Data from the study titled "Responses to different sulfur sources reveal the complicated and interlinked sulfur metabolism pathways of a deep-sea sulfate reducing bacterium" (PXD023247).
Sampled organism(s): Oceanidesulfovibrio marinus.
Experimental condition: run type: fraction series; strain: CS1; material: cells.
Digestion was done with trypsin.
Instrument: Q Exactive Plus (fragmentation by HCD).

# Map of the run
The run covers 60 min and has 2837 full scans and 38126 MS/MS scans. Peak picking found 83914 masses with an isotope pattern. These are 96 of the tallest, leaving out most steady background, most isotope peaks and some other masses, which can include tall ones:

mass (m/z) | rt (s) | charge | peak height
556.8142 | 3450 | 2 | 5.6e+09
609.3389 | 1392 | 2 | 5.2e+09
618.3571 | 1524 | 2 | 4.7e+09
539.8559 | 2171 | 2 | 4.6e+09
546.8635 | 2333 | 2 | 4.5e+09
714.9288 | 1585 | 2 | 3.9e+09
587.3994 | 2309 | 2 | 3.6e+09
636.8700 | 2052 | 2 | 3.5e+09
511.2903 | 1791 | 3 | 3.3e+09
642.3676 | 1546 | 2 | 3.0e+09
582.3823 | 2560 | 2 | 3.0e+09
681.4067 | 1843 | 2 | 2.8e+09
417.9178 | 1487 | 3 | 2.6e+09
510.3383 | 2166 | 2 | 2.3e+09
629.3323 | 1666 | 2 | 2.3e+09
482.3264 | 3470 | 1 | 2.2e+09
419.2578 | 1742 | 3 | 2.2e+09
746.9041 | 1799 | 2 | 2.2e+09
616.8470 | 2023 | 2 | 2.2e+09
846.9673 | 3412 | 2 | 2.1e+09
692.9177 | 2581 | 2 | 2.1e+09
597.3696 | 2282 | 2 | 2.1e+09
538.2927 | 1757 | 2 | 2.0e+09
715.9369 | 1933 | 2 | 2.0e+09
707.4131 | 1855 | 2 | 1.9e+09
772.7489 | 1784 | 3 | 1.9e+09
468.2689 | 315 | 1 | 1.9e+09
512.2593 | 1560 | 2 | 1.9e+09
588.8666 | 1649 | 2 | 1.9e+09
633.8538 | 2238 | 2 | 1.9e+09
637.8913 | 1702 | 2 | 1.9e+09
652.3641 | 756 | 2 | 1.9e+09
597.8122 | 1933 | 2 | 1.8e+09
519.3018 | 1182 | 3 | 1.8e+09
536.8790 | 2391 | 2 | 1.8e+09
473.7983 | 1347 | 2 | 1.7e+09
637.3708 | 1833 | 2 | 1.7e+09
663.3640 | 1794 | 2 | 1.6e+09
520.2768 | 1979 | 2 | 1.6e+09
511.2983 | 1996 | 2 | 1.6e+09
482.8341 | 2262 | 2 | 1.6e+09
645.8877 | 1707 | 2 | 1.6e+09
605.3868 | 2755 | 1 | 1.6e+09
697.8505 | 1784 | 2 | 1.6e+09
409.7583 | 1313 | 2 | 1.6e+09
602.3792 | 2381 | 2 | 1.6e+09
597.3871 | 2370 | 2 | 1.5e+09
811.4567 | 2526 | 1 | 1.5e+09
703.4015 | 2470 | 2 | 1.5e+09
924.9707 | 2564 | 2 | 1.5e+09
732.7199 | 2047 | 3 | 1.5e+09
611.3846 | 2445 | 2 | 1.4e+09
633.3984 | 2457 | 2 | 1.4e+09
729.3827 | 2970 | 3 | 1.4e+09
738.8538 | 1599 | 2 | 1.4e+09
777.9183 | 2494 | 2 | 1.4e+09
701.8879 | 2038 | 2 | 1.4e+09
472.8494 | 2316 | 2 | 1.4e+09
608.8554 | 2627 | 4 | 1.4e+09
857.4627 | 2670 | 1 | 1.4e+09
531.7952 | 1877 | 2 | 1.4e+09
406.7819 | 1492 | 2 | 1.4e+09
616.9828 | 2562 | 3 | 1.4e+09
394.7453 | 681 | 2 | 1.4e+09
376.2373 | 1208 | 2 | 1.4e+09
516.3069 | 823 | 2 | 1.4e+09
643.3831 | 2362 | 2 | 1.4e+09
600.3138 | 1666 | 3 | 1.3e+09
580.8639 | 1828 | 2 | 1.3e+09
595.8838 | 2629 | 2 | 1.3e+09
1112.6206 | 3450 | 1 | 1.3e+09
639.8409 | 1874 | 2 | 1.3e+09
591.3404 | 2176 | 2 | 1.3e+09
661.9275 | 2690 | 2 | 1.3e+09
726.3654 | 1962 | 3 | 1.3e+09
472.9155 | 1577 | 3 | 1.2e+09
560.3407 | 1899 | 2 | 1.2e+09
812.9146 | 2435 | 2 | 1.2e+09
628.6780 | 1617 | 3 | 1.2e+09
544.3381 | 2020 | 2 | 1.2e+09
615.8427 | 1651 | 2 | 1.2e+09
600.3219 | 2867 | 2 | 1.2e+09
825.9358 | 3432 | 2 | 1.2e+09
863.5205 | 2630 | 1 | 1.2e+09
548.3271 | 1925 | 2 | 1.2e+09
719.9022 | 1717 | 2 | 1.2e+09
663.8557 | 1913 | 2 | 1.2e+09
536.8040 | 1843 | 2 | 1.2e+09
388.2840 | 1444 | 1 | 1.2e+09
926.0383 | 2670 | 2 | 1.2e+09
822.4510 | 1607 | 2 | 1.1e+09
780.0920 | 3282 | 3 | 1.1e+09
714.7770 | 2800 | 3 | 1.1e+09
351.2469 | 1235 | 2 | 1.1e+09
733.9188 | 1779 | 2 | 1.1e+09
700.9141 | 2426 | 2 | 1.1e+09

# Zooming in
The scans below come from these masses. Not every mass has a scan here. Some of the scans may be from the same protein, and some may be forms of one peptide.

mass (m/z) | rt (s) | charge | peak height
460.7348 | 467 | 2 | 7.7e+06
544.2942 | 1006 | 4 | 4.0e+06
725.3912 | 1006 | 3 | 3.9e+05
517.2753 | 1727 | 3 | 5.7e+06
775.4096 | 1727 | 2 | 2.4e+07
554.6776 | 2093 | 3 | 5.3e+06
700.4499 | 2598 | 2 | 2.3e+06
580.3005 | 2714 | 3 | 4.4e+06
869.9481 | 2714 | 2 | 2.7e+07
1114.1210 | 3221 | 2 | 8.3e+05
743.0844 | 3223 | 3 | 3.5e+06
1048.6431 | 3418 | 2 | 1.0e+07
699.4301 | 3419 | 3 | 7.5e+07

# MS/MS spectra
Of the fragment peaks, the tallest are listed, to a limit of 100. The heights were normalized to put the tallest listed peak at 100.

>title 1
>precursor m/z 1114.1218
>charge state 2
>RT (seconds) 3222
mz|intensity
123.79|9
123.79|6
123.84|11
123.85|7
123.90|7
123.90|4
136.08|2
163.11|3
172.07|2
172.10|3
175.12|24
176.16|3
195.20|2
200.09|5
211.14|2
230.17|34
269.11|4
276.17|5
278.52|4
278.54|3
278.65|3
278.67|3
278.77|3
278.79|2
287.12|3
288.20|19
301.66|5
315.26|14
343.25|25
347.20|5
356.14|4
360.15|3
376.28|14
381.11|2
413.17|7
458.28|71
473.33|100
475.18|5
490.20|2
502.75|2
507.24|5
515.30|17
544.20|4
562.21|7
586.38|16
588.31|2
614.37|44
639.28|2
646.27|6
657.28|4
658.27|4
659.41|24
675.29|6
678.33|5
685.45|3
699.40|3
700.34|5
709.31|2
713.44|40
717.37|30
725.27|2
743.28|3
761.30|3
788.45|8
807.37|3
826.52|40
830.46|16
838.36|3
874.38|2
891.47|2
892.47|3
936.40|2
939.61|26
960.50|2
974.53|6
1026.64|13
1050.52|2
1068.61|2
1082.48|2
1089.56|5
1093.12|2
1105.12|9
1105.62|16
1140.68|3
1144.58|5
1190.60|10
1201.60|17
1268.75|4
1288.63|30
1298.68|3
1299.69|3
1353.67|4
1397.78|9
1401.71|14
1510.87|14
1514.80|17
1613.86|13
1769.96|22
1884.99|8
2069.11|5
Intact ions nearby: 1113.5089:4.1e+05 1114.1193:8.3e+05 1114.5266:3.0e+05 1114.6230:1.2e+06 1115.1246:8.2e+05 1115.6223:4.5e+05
Annotation:
| m/z | ion |
|---|---|
| 175.12 | y1 |
| 276.17 | y2 |
| 347.20 | y3 |
| 507.24 | y4 |
| 717.37 | y6 |
| 830.46 | y7 |
| 1144.58 | y10 |
| 1201.60 | y11 |
| 1288.63 | y12 |
| 1401.71 | y13 |
| 1514.80 | y14 |
| 1613.86 | y15 |
| 1769.96 | y17 |
| 1884.99 | y18 |
| 343.25 | b1 |
| 458.28 | b2 |
| 515.30 | b3 |
| 614.37 | b4 |
| 713.44 | b5 |
| 826.52 | b6 |
| 939.61 | b7 |
| 1026.64 | b8 |
| 1140.68 | b10 |
| 1268.75 | b11 |
| 1397.78 | b12 |
| 1510.87 | b13 |
| 490.20 | y4-NH3 |
| 700.34 | y6-NH3 |
| 315.26 | a1 |
| 586.38 | a4 |
| 685.45 | a5 |
| 1105.12 | parent-H2O++ |
| 1105.62 | parent-NH3++ |
| 211.14 | internal LP |
| 230.17 | cleaved tag |
Rank 1: (tmt)-IDGVVLLSGGQELPLC(cam)ATR (very strong, 99%)

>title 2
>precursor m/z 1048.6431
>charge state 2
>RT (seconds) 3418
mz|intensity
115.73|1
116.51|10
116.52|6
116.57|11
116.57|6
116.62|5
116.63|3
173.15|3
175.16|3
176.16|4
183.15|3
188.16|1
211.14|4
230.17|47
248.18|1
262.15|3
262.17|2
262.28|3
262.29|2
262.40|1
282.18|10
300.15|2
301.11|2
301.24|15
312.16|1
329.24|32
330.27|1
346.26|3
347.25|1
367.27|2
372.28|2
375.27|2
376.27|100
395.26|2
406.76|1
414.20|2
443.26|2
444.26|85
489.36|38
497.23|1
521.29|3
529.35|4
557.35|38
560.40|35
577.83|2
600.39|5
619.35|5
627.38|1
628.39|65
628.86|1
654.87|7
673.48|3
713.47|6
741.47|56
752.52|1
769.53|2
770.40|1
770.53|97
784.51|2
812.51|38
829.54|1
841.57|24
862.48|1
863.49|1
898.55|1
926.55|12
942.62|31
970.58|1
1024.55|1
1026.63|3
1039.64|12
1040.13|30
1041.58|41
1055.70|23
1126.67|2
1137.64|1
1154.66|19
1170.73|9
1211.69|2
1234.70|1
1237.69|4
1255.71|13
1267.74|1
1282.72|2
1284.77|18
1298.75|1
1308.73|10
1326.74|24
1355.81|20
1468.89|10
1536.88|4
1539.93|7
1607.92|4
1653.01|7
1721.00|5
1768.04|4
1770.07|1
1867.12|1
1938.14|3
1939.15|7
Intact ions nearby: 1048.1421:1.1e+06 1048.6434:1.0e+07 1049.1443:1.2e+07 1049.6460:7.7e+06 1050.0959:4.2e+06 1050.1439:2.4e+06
Annotation:
| m/z | ion |
|---|---|
| 376.27 | y1 |
| 489.36 | y2 |
| 560.40 | y3 |
| 673.48 | y4 |
| 770.53 | y5 |
| 841.57 | y6 |
| 942.62 | y7 |
| 1055.70 | y8 |
| 1170.73 | y9 |
| 1284.77 | y10 |
| 1355.81 | y11 |
| 1468.89 | y12 |
| 1539.93 | y13 |
| 1653.01 | y14 |
| 1768.04 | y15 |
| 329.24 | b1 |
| 444.26 | b2 |
| 557.35 | b3 |
| 628.39 | b4 |
| 741.47 | b5 |
| 812.51 | b6 |
| 926.55 | b7 |
| 1041.58 | b8 |
| 1154.66 | b9 |
| 1255.71 | b10 |
| 1326.74 | b11 |
| 1536.88 | b13 |
| 1607.92 | b14 |
| 1721.00 | b15 |
| 1267.74 | y10-NH3 |
| 1024.55 | b8-NH3 |
| 1137.64 | b9-NH3 |
| 1237.69 | b10-H2O |
| 1308.73 | b11-H2O |
| 301.24 | a1 |
| 529.35 | a3 |
| 600.39 | a4 |
| 713.47 | a5 |
| 784.51 | a6 |
| 898.55 | a7 |
| 1126.67 | a9 |
| 1298.75 | a11 |
| 1039.64 | parent-H2O++ |
| 1040.13 | parent-NH3++ |
| 183.15 | internal PL-CO |
| 211.14 | internal PL |
| 282.18 | internal APL |
| 300.15 | internal DLA |
| 301.11 | internal AND |
| 395.26 | internal PLAI |
| 414.20 | internal LAND |
| 230.17 | cleaved tag |
Rank 1: (tmt)-VDLALANDITAPLAIK(tmt) (very strong, 99%)

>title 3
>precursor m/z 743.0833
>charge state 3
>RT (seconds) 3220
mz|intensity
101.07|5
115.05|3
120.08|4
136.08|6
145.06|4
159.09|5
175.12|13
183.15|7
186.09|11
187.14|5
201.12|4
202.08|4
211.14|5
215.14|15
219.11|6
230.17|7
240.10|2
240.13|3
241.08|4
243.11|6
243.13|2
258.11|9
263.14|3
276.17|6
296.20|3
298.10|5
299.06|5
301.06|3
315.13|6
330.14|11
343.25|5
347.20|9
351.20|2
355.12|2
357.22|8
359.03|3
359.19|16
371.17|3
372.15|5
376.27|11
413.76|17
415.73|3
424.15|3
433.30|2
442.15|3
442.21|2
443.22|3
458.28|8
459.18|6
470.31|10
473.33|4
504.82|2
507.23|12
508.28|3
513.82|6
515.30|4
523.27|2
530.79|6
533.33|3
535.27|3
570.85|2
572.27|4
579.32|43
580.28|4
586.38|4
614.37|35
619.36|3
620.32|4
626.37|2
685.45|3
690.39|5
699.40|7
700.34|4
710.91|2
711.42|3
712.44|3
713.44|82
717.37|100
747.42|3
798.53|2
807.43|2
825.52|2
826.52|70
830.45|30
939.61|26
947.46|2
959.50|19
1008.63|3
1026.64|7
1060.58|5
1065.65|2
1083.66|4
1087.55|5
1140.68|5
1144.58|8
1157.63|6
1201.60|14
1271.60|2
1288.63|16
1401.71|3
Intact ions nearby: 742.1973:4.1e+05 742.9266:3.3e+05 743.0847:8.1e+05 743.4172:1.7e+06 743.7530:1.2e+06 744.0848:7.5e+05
Same neutral mass as scan 1, in a different charge state and at about the same time. Recurring here: scan 1's y3, y4, y6, y7, y10, y11, y12 and y13.
Annotation:
| m/z | ion |
|---|---|
| 175.12 | y1 |
| 276.17 | y2 |
| 347.20 | y3 |
| 507.23 | y4 |
| 620.32 | y5 |
| 717.37 | y6 |
| 359.19 | y6++ |
| 830.45 | y7 |
| 415.73 | y7++ |
| 959.50 | y8 |
| 1087.55 | y9 |
| 1144.58 | y10 |
| 1201.60 | y11 |
| 1288.63 | y12 |
| 1401.71 | y13 |
| 807.43 | y15++ |
| 343.25 | b1 |
| 458.28 | b2 |
| 515.30 | b3 |
| 614.37 | b4 |
| 713.44 | b5 |
| 826.52 | b6 |
| 939.61 | b7 |
| 1026.64 | b8 |
| 1083.66 | b9 |
| 1140.68 | b10 |
| 700.34 | y6-NH3 |
| 535.27 | y9-H2O++ |
| 1271.60 | y12-NH3 |
| 1008.63 | b8-H2O |
| 1065.65 | b9-H2O |
| 586.38 | a4 |
| 685.45 | a5 |
| 798.53 | a6 |
| 115.05 | internal GG |
| 145.06 | internal SG |
| 183.15 | internal LP-CO |
| 186.09 | internal GQ |
| 201.12 | internal LS |
| 202.08 | internal SGG |
| 211.14 | internal LP |
| 215.14 | internal EL-CO |
| 240.10 | internal QE-H2O |
| 243.11 | internal GGQ |
| 243.13 | internal EL |
| 258.11 | internal QE |
| 315.13 | internal GQE |
| 330.14 | internal SGGQ |
| 372.15 | internal GGQE |
| 101.07 | imm Q |
| 230.17 | cleaved tag |
Rank 1: (tmt)-IDGVVLLSGGQELPLC(cam)ATR (very strong, 99%)

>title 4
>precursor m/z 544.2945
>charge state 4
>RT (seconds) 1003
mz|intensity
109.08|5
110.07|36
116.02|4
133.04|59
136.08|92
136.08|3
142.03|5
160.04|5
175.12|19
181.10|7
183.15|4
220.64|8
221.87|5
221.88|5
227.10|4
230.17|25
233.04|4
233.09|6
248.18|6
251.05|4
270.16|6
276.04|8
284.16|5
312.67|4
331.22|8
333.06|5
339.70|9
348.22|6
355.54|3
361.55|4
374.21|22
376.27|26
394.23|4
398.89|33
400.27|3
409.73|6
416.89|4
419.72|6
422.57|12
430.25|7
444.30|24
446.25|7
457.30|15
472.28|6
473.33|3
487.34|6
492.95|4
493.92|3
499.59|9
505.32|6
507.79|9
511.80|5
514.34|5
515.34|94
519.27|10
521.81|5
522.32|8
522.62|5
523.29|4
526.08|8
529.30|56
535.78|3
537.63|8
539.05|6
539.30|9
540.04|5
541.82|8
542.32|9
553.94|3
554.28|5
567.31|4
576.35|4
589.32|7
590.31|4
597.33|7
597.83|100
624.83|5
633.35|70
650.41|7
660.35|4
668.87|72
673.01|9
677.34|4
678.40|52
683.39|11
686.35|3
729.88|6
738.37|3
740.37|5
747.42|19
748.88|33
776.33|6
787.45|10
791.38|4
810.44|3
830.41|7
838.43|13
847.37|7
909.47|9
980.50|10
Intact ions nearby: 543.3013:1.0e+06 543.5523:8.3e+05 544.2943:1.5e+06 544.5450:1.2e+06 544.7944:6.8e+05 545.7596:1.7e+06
Annotation:
| m/z | ion |
|---|---|
| 376.27 | y1 |
| 505.32 | y2 |
| 576.35 | y3 |
| 787.45 | y5 |
| 394.23 | y5++ |
| 472.28 | y6++ |
| 529.30 | y7++ |
| 597.83 | y8++ |
| 398.89 | y8+++ |
| 633.35 | y9++ |
| 422.57 | y9+++ |
| 668.87 | y10++ |
| 446.25 | y10+++ |
| 748.88 | y11++ |
| 499.59 | y11+++ |
| 830.41 | y12++ |
| 553.94 | y12+++ |
| 331.22 | b1 |
| 444.30 | b2 |
| 515.34 | b3 |
| 678.40 | b4 |
| 838.43 | b5 |
| 909.47 | b6 |
| 980.50 | b7 |
| 589.32 | y8-NH3++ |
| 624.83 | y9-NH3++ |
| 660.35 | y10-NH3++ |
| 740.37 | y11-NH3++ |
| 487.34 | a3 |
| 650.41 | a4 |
| 810.44 | a5 |
| 540.04 | parent-NH3++++ |
| 110.07 | imm H |
| 133.04 | imm C(cam) |
| 136.08 | imm Y |
| 230.17 | cleaved tag |
| 554.28 | y12+++ iso1 |
Rank 1: (tmt)-TLAYC(cam)AAHNRPNAEK(tmt) (very strong, 99%)
Probable second peptide in the scan: (tmt)-EAHTGK(tmt)PLSNSAALC(cam)R (4+), giving y1 175.12, b2 430.25, y4 519.27, b3 567.31, y5 590.31, y6 677.34, y7 791.38

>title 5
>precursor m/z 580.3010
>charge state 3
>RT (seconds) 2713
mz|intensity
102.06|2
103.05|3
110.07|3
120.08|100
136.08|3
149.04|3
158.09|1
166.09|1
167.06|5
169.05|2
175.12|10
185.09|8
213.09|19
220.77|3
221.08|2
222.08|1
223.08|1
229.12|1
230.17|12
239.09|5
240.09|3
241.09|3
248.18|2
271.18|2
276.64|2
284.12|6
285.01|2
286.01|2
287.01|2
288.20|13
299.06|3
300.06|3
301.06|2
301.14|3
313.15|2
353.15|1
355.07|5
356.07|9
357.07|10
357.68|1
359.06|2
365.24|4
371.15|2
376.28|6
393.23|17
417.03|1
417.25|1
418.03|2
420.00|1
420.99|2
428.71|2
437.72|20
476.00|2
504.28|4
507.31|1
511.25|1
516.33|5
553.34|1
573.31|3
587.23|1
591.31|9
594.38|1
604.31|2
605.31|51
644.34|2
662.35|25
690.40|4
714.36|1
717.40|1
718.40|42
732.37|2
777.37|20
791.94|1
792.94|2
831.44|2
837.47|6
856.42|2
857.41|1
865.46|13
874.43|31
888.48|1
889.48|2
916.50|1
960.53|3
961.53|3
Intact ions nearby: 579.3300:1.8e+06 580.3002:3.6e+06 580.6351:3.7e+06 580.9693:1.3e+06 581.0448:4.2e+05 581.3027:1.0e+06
Annotation:
| m/z | ion |
|---|---|
| 175.12 | y1 |
| 288.20 | y2 |
| 417.25 | y3 |
| 504.28 | y4 |
| 591.31 | y5 |
| 662.35 | y6 |
| 777.37 | y7 |
| 874.43 | y8 |
| 437.72 | y8++ |
| 511.25 | y9++ |
| 393.23 | b1 |
| 605.31 | b3 |
| 718.40 | b4 |
| 865.46 | b5 |
| 158.09 | y1-NH3 |
| 271.18 | y2-NH3 |
| 644.34 | y6-H2O |
| 856.42 | y8-H2O |
| 428.71 | y8-H2O++ |
| 365.24 | a1 |
| 690.40 | a4 |
| 837.47 | a5 |
| 185.09 | internal PD-CO |
| 213.09 | internal PD |
| 229.12 | internal DL |
| 284.12 | internal PDA |
| 371.15 | internal PDAS |
| 587.23 | internal PDASSE |
| 102.06 | imm E |
| 120.08 | imm F |
| 136.08 | imm Y |
| 230.17 | cleaved tag |
Rank 1: (tmt)-YPDLFPDASSEIR (very strong, 99%)

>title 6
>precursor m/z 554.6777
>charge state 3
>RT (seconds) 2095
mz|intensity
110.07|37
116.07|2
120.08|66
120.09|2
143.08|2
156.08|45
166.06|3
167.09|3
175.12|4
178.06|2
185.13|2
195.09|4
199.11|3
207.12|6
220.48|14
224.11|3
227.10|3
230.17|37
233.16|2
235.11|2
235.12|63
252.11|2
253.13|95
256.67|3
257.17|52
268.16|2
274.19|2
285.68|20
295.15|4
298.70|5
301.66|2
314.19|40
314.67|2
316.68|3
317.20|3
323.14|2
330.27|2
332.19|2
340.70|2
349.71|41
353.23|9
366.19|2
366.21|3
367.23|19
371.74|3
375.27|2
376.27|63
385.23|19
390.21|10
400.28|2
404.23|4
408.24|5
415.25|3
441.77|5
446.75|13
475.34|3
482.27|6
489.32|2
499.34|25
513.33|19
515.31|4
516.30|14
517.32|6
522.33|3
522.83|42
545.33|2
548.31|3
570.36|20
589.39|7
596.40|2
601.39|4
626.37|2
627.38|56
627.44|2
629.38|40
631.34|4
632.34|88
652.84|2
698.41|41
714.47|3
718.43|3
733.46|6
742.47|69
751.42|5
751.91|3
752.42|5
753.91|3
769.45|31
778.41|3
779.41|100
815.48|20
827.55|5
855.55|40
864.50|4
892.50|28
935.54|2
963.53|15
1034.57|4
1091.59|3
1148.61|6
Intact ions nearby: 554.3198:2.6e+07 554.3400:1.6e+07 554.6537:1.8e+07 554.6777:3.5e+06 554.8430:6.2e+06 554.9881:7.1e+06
Annotation:
| m/z | ion |
|---|---|
| 376.27 | y1 |
| 475.34 | y2 |
| 589.39 | y3 |
| 718.43 | y4 |
| 815.48 | y5 |
| 408.24 | y5++ |
| 400.28 | b2 |
| 499.34 | b3 |
| 596.40 | b4 |
| 733.46 | b5 |
| 367.23 | b5++ |
| 110.07 | imm H |
| 230.17 | cleaved tag |
Rank 1: (tmt)-VAVPHLPENVK(tmt) isolated at M+1 (strong, 90%)

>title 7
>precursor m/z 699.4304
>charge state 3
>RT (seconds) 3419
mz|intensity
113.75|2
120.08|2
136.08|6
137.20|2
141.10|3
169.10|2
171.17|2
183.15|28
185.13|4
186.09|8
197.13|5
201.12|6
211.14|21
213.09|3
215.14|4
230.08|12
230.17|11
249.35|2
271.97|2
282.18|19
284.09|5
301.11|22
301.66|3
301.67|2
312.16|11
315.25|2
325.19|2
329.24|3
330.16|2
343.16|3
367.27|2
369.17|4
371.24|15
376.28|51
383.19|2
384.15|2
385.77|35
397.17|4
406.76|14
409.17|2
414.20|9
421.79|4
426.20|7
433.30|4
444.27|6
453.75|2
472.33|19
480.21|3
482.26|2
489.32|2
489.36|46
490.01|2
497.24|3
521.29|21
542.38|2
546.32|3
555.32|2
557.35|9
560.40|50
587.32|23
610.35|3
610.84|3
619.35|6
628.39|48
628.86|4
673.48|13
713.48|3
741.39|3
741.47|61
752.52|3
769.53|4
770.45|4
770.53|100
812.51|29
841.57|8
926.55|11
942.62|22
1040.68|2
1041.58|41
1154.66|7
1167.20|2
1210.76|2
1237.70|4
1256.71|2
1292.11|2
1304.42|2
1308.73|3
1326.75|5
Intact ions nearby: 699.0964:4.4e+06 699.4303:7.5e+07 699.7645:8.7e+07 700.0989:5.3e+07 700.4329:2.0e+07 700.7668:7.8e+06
The same neutral mass as scan 2, in a different charge state and at about the same time. Recurring here: scan 2's b11, y1, y2, y3, y4, y5, y6 and y7.
Annotation:
| m/z | ion |
|---|---|
| 376.28 | y1 |
| 489.36 | y2 |
| 560.40 | y3 |
| 673.48 | y4 |
| 770.53 | y5 |
| 385.77 | y5++ |
| 841.57 | y6 |
| 942.62 | y7 |
| 329.24 | b1 |
| 444.27 | b2 |
| 557.35 | b3 |
| 628.39 | b4 |
| 741.47 | b5 |
| 812.51 | b6 |
| 926.55 | b7 |
| 1041.58 | b8 |
| 1154.66 | b9 |
| 1326.75 | b11 |
| 1237.70 | b10-H2O |
| 1308.73 | b11-H2O |
| 713.48 | a5 |
| 141.10 | internal AP-CO |
| 169.10 | internal AP |
| 183.15 | internal PL-CO |
| 185.13 | internal LA |
| 186.09 | internal AN |
| 197.13 | internal IT-H2O |
| 211.14 | internal PL |
| 215.14 | internal IT |
| 230.08 | internal ND |
| 282.18 | internal APL |
| 301.11 | internal AND |
| 312.16 | internal DIT-H2O |
| 330.16 | internal DIT |
| 343.16 | internal NDI |
| 414.20 | internal LAND |
| 230.17 | cleaved tag |
Rank 1: (tmt)-VDLALANDITAPLAIK(tmt) (very strong, 99%)

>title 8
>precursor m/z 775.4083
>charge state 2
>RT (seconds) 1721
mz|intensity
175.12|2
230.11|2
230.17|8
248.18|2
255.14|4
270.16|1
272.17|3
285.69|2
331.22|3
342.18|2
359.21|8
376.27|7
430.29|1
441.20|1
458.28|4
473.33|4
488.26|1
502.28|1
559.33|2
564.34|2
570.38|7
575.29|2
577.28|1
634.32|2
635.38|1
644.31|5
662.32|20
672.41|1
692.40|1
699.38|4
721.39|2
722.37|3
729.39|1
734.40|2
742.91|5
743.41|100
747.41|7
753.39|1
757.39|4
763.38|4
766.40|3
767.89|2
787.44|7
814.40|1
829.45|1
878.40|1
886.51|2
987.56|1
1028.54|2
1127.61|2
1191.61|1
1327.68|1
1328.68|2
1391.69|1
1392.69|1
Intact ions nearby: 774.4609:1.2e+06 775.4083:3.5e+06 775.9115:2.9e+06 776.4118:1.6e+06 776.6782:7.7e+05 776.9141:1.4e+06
Annotation:
| m/z | ion |
|---|---|
| 175.12 | y1 |
| 272.17 | y2 |
| 763.38 | y7 |
| 878.40 | y8 |
| 359.21 | b1 |
| 458.28 | b2 |
| 559.33 | b3 |
| 672.41 | b4 |
| 787.44 | b5 |
| 886.51 | b6 |
| 987.56 | b7 |
| 1191.61 | b9 |
| 255.14 | y2-NH3 |
| 342.18 | y3-NH3 |
| 699.38 | y7-CH4SO |
| 814.40 | y8-CH4SO |
| 1028.54 | y10-CH4SO |
| 1127.61 | y11-CH4SO |
| 331.22 | a1 |
| 430.29 | a2 |
| 743.41 | parent-CH4SO++ |
| 766.40 | parent-H2O++ |
| 230.17 | cleaved tag |
Rank 1: (tmt)-EVTIDVTGM(ox)SPR (very strong, 99%)

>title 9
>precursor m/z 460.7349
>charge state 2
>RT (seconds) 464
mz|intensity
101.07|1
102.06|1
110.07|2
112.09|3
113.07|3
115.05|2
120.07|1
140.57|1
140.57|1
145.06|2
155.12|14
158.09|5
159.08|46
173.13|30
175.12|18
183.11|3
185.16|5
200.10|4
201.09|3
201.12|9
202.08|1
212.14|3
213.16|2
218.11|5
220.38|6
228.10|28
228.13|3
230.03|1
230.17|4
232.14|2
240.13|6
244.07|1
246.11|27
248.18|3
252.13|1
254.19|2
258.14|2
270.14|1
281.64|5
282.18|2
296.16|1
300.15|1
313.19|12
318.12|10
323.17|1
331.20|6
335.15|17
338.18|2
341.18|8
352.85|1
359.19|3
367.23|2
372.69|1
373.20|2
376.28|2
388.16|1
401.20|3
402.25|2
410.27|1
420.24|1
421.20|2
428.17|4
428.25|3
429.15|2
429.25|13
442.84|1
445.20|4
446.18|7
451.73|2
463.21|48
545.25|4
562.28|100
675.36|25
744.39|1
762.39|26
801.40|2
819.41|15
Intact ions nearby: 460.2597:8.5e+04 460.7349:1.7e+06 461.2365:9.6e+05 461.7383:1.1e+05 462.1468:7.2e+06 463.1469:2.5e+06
Annotation:
| m/z | ion |
|---|---|
| 175.12 | y1 |
| 335.15 | y2 |
| 463.21 | y3 |
| 562.28 | y4 |
| 281.64 | y4++ |
| 675.36 | y5 |
| 338.18 | y5++ |
| 762.39 | y6 |
| 819.41 | y7 |
| 159.08 | b2 |
| 246.11 | b3 |
| 359.19 | b4 |
| 158.09 | y1-NH3 |
| 318.12 | y2-NH3 |
| 445.20 | y3-H2O |
| 446.18 | y3-NH3 |
| 545.25 | y4-NH3 |
| 744.39 | y6-H2O |
| 372.69 | y6-H2O++ |
| 801.40 | y7-H2O |
| 401.20 | y7-H2O++ |
| 228.10 | b3-H2O |
| 341.18 | b4-H2O |
| 218.11 | a3 |
| 331.20 | a4 |
| 451.73 | parent-H2O++ |
| 145.06 | internal GS |
| 173.13 | internal SI-CO |
| 183.11 | internal SI-H2O |
| 185.16 | internal IV-CO |
| 201.12 | internal SI |
| 213.16 | internal IV |
| 228.13 | internal VQ |
| 240.13 | internal GSI-H2O |
| 258.14 | internal GSI |
| 388.16 | internal VQC(cam) |
| 428.25 | internal SIVQ |
| 101.07 | imm Q |
| 112.09 | imm R-NH3 |
Rank 1: TGSIVQC(cam)R (very strong, 99%)

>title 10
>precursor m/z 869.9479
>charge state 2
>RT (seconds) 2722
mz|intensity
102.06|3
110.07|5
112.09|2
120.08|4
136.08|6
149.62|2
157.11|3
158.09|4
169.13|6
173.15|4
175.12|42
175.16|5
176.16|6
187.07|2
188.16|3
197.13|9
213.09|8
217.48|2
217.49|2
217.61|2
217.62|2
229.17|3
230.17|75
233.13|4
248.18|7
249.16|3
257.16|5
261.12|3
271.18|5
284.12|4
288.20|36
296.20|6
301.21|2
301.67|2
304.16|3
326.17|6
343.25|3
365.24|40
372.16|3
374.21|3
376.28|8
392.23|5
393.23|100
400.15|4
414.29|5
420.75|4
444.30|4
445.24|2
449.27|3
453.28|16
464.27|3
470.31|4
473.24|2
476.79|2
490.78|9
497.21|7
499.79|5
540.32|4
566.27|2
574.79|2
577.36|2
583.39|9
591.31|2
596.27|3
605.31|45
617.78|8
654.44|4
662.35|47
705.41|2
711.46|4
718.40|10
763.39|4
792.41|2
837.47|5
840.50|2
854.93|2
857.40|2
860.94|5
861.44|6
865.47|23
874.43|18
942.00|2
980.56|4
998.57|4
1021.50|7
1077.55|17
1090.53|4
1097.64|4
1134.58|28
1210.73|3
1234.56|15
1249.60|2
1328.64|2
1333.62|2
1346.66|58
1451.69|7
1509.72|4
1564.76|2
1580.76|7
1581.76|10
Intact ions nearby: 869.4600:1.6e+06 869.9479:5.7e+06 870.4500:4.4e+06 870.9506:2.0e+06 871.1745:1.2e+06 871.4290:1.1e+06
Same neutral mass as scan 5, at another charge and at about the same time. The peaks in common include that scan's b3, b4, b5, y1, y2, y5, y6 and y8.
Annotation:
| m/z | ion |
|---|---|
| 175.12 | y1 |
| 288.20 | y2 |
| 591.31 | y5 |
| 662.35 | y6 |
| 874.43 | y8 |
| 1021.50 | y9 |
| 1134.58 | y10 |
| 1249.60 | y11 |
| 1346.66 | y12 |
| 393.23 | b1 |
| 605.31 | b3 |
| 718.40 | b4 |
| 865.47 | b5 |
| 1077.55 | b7 |
| 1451.69 | b11 |
| 1564.76 | b12 |
| 157.11 | y1-H2O |
| 158.09 | y1-NH3 |
| 271.18 | y2-NH3 |
| 857.40 | y8-NH3 |
| 1328.64 | y12-H2O |
| 365.24 | a1 |
| 837.47 | a5 |
| 860.94 | parent-H2O++ |
| 861.44 | parent-NH3++ |
| 187.07 | internal DA |
| 213.09 | internal PD |
| 284.12 | internal PDA |
| 326.17 | internal PDL |
| 473.24 | internal PDLF |
| 102.06 | imm E |
| 112.09 | imm R-NH3 |
| 120.08 | imm F |
| 136.08 | imm Y |
| 230.17 | cleaved tag |
Rank 1: (tmt)-YPDLFPDASSEIR (very strong, 99%)

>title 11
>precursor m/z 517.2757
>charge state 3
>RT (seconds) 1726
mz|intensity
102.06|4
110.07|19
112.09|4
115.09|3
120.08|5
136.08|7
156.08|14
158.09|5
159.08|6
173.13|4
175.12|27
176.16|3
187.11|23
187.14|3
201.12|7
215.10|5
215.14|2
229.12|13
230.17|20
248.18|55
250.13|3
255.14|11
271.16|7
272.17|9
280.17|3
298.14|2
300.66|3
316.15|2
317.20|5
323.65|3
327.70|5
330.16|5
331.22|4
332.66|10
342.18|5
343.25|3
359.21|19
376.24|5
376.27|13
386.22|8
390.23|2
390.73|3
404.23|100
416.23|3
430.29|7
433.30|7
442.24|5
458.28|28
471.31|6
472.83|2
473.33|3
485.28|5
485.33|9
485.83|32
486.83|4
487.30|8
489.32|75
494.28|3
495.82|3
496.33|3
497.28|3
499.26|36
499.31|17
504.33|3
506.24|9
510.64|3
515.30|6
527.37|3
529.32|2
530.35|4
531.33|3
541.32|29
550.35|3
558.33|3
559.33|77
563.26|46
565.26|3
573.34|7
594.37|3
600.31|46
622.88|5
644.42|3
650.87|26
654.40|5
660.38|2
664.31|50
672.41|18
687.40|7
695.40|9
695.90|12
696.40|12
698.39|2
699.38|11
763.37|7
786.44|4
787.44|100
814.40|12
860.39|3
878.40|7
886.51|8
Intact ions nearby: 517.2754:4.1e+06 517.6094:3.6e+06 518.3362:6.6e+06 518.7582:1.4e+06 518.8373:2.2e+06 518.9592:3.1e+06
Same neutral mass as scan 8, in a different charge state and at about the same time. The peaks in common include scan 8's b3, b4, b5, b6, y1, y2, y7 and y8.
Annotation:
| m/z | ion |
|---|---|
| 175.12 | y1 |
| 272.17 | y2 |
| 506.24 | y4 |
| 563.26 | y5 |
| 664.31 | y6 |
| 332.66 | y6++ |
| 763.37 | y7 |
| 878.40 | y8 |
| 359.21 | b1 |
| 458.28 | b2 |
| 559.33 | b3 |
| 672.41 | b4 |
| 787.44 | b5 |
| 886.51 | b6 |
| 158.09 | y1-NH3 |
| 255.14 | y2-NH3 |
| 342.18 | y3-NH3 |
| 442.24 | y4-CH4SO |
| 499.26 | y5-CH4SO |
| 600.31 | y6-CH4SO |
| 300.66 | y6-CH4SO++ |
| 323.65 | y6-H2O++ |
| 699.38 | y7-CH4SO |
| 814.40 | y8-CH4SO |
| 860.39 | y8-H2O |
| 541.32 | b3-H2O |
| 654.40 | b4-H2O |
| 331.22 | a1 |
| 430.29 | a2 |
| 531.33 | a3 |
| 644.42 | a4 |
| 298.14 | internal DVT-H2O |
| 316.15 | internal DVT |
| 330.16 | internal TID |
| 102.06 | imm E |
| 112.09 | imm R-NH3 |
| 230.17 | cleaved tag |
Rank 1: (tmt)-EVTIDVTGM(ox)SPR (very strong, 99%)

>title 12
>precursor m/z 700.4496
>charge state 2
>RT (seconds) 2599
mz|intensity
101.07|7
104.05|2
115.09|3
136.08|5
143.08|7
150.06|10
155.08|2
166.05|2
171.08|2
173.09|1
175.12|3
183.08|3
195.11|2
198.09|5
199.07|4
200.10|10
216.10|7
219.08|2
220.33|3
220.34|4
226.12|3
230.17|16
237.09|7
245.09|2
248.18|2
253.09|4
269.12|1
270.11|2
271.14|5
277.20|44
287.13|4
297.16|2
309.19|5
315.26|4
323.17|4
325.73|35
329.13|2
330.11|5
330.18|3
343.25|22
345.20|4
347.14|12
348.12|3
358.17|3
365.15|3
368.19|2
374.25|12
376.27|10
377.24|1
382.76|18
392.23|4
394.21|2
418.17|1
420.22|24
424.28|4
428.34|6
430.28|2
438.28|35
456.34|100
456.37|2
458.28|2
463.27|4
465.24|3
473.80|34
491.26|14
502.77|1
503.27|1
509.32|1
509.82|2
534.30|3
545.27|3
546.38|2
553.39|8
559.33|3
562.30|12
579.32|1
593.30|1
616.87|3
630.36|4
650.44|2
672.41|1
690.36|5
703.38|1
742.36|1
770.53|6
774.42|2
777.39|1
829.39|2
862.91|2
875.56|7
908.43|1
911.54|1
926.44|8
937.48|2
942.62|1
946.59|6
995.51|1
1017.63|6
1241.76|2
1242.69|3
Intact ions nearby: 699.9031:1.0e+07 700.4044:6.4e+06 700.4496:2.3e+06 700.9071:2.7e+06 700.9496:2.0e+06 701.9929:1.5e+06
Annotation:
| m/z | ion |
|---|---|
| 376.27 | y1 |
| 770.53 | y5 |
| 942.62 | y7 |
| 345.20 | b1 |
| 458.28 | b2 |
| 559.33 | b3 |
| 630.36 | b4 |
| 911.54 | b7 |
| 430.28 | a2 |
| 230.17 | cleaved tag |
Rank 1: (tmt)-DITAPLAIK(tmt) (weak, 40%)

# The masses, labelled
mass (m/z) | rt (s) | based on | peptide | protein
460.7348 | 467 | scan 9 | TGSIVQC(cam)R | leuC
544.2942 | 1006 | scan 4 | (tmt)-TLAYC(cam)AAHNRPNAEK(tmt) | leuC
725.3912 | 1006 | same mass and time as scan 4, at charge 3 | (tmt)-TLAYC(cam)AAHNRPNAEK(tmt) | leuC
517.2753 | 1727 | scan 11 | (tmt)-EVTIDVTGM(ox)SPR | leuC
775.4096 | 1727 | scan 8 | (tmt)-EVTIDVTGM(ox)SPR | leuC
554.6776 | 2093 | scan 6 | (tmt)-VAVPHLPENVK(tmt) isolated at M+1 | leuC
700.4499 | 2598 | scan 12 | (tmt)-DITAPLAIK(tmt) (only a guess) | leuC, if the peptide is right
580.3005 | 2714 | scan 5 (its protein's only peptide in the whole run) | (tmt)-YPDLFPDASSEIR | nadD (rests on one peptide)
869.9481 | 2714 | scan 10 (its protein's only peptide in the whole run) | (tmt)-YPDLFPDASSEIR | nadD (rests on one peptide)
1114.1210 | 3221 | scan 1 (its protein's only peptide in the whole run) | (tmt)-IDGVVLLSGGQELPLC(cam)ATR | Uncharacterized protein (A0A6P1ZHR1) (rests on one peptide)
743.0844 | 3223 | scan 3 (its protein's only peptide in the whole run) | (tmt)-IDGVVLLSGGQELPLC(cam)ATR | Uncharacterized protein (A0A6P1ZHR1) (rests on one peptide)
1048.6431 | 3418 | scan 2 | (tmt)-VDLALANDITAPLAIK(tmt) | leuC
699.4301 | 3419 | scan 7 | (tmt)-VDLALANDITAPLAIK(tmt) | leuC

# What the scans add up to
- Scans 2, 4, 6, 7, 8, 9 and 11: 5 peptides of 3-isopropylmalate dehydratase large subunit (leuC, A0A6P1ZH56). These scans cover residues 21-44, 234-248 and 260-282 of its 419 residues. Scan 12 may belong here too.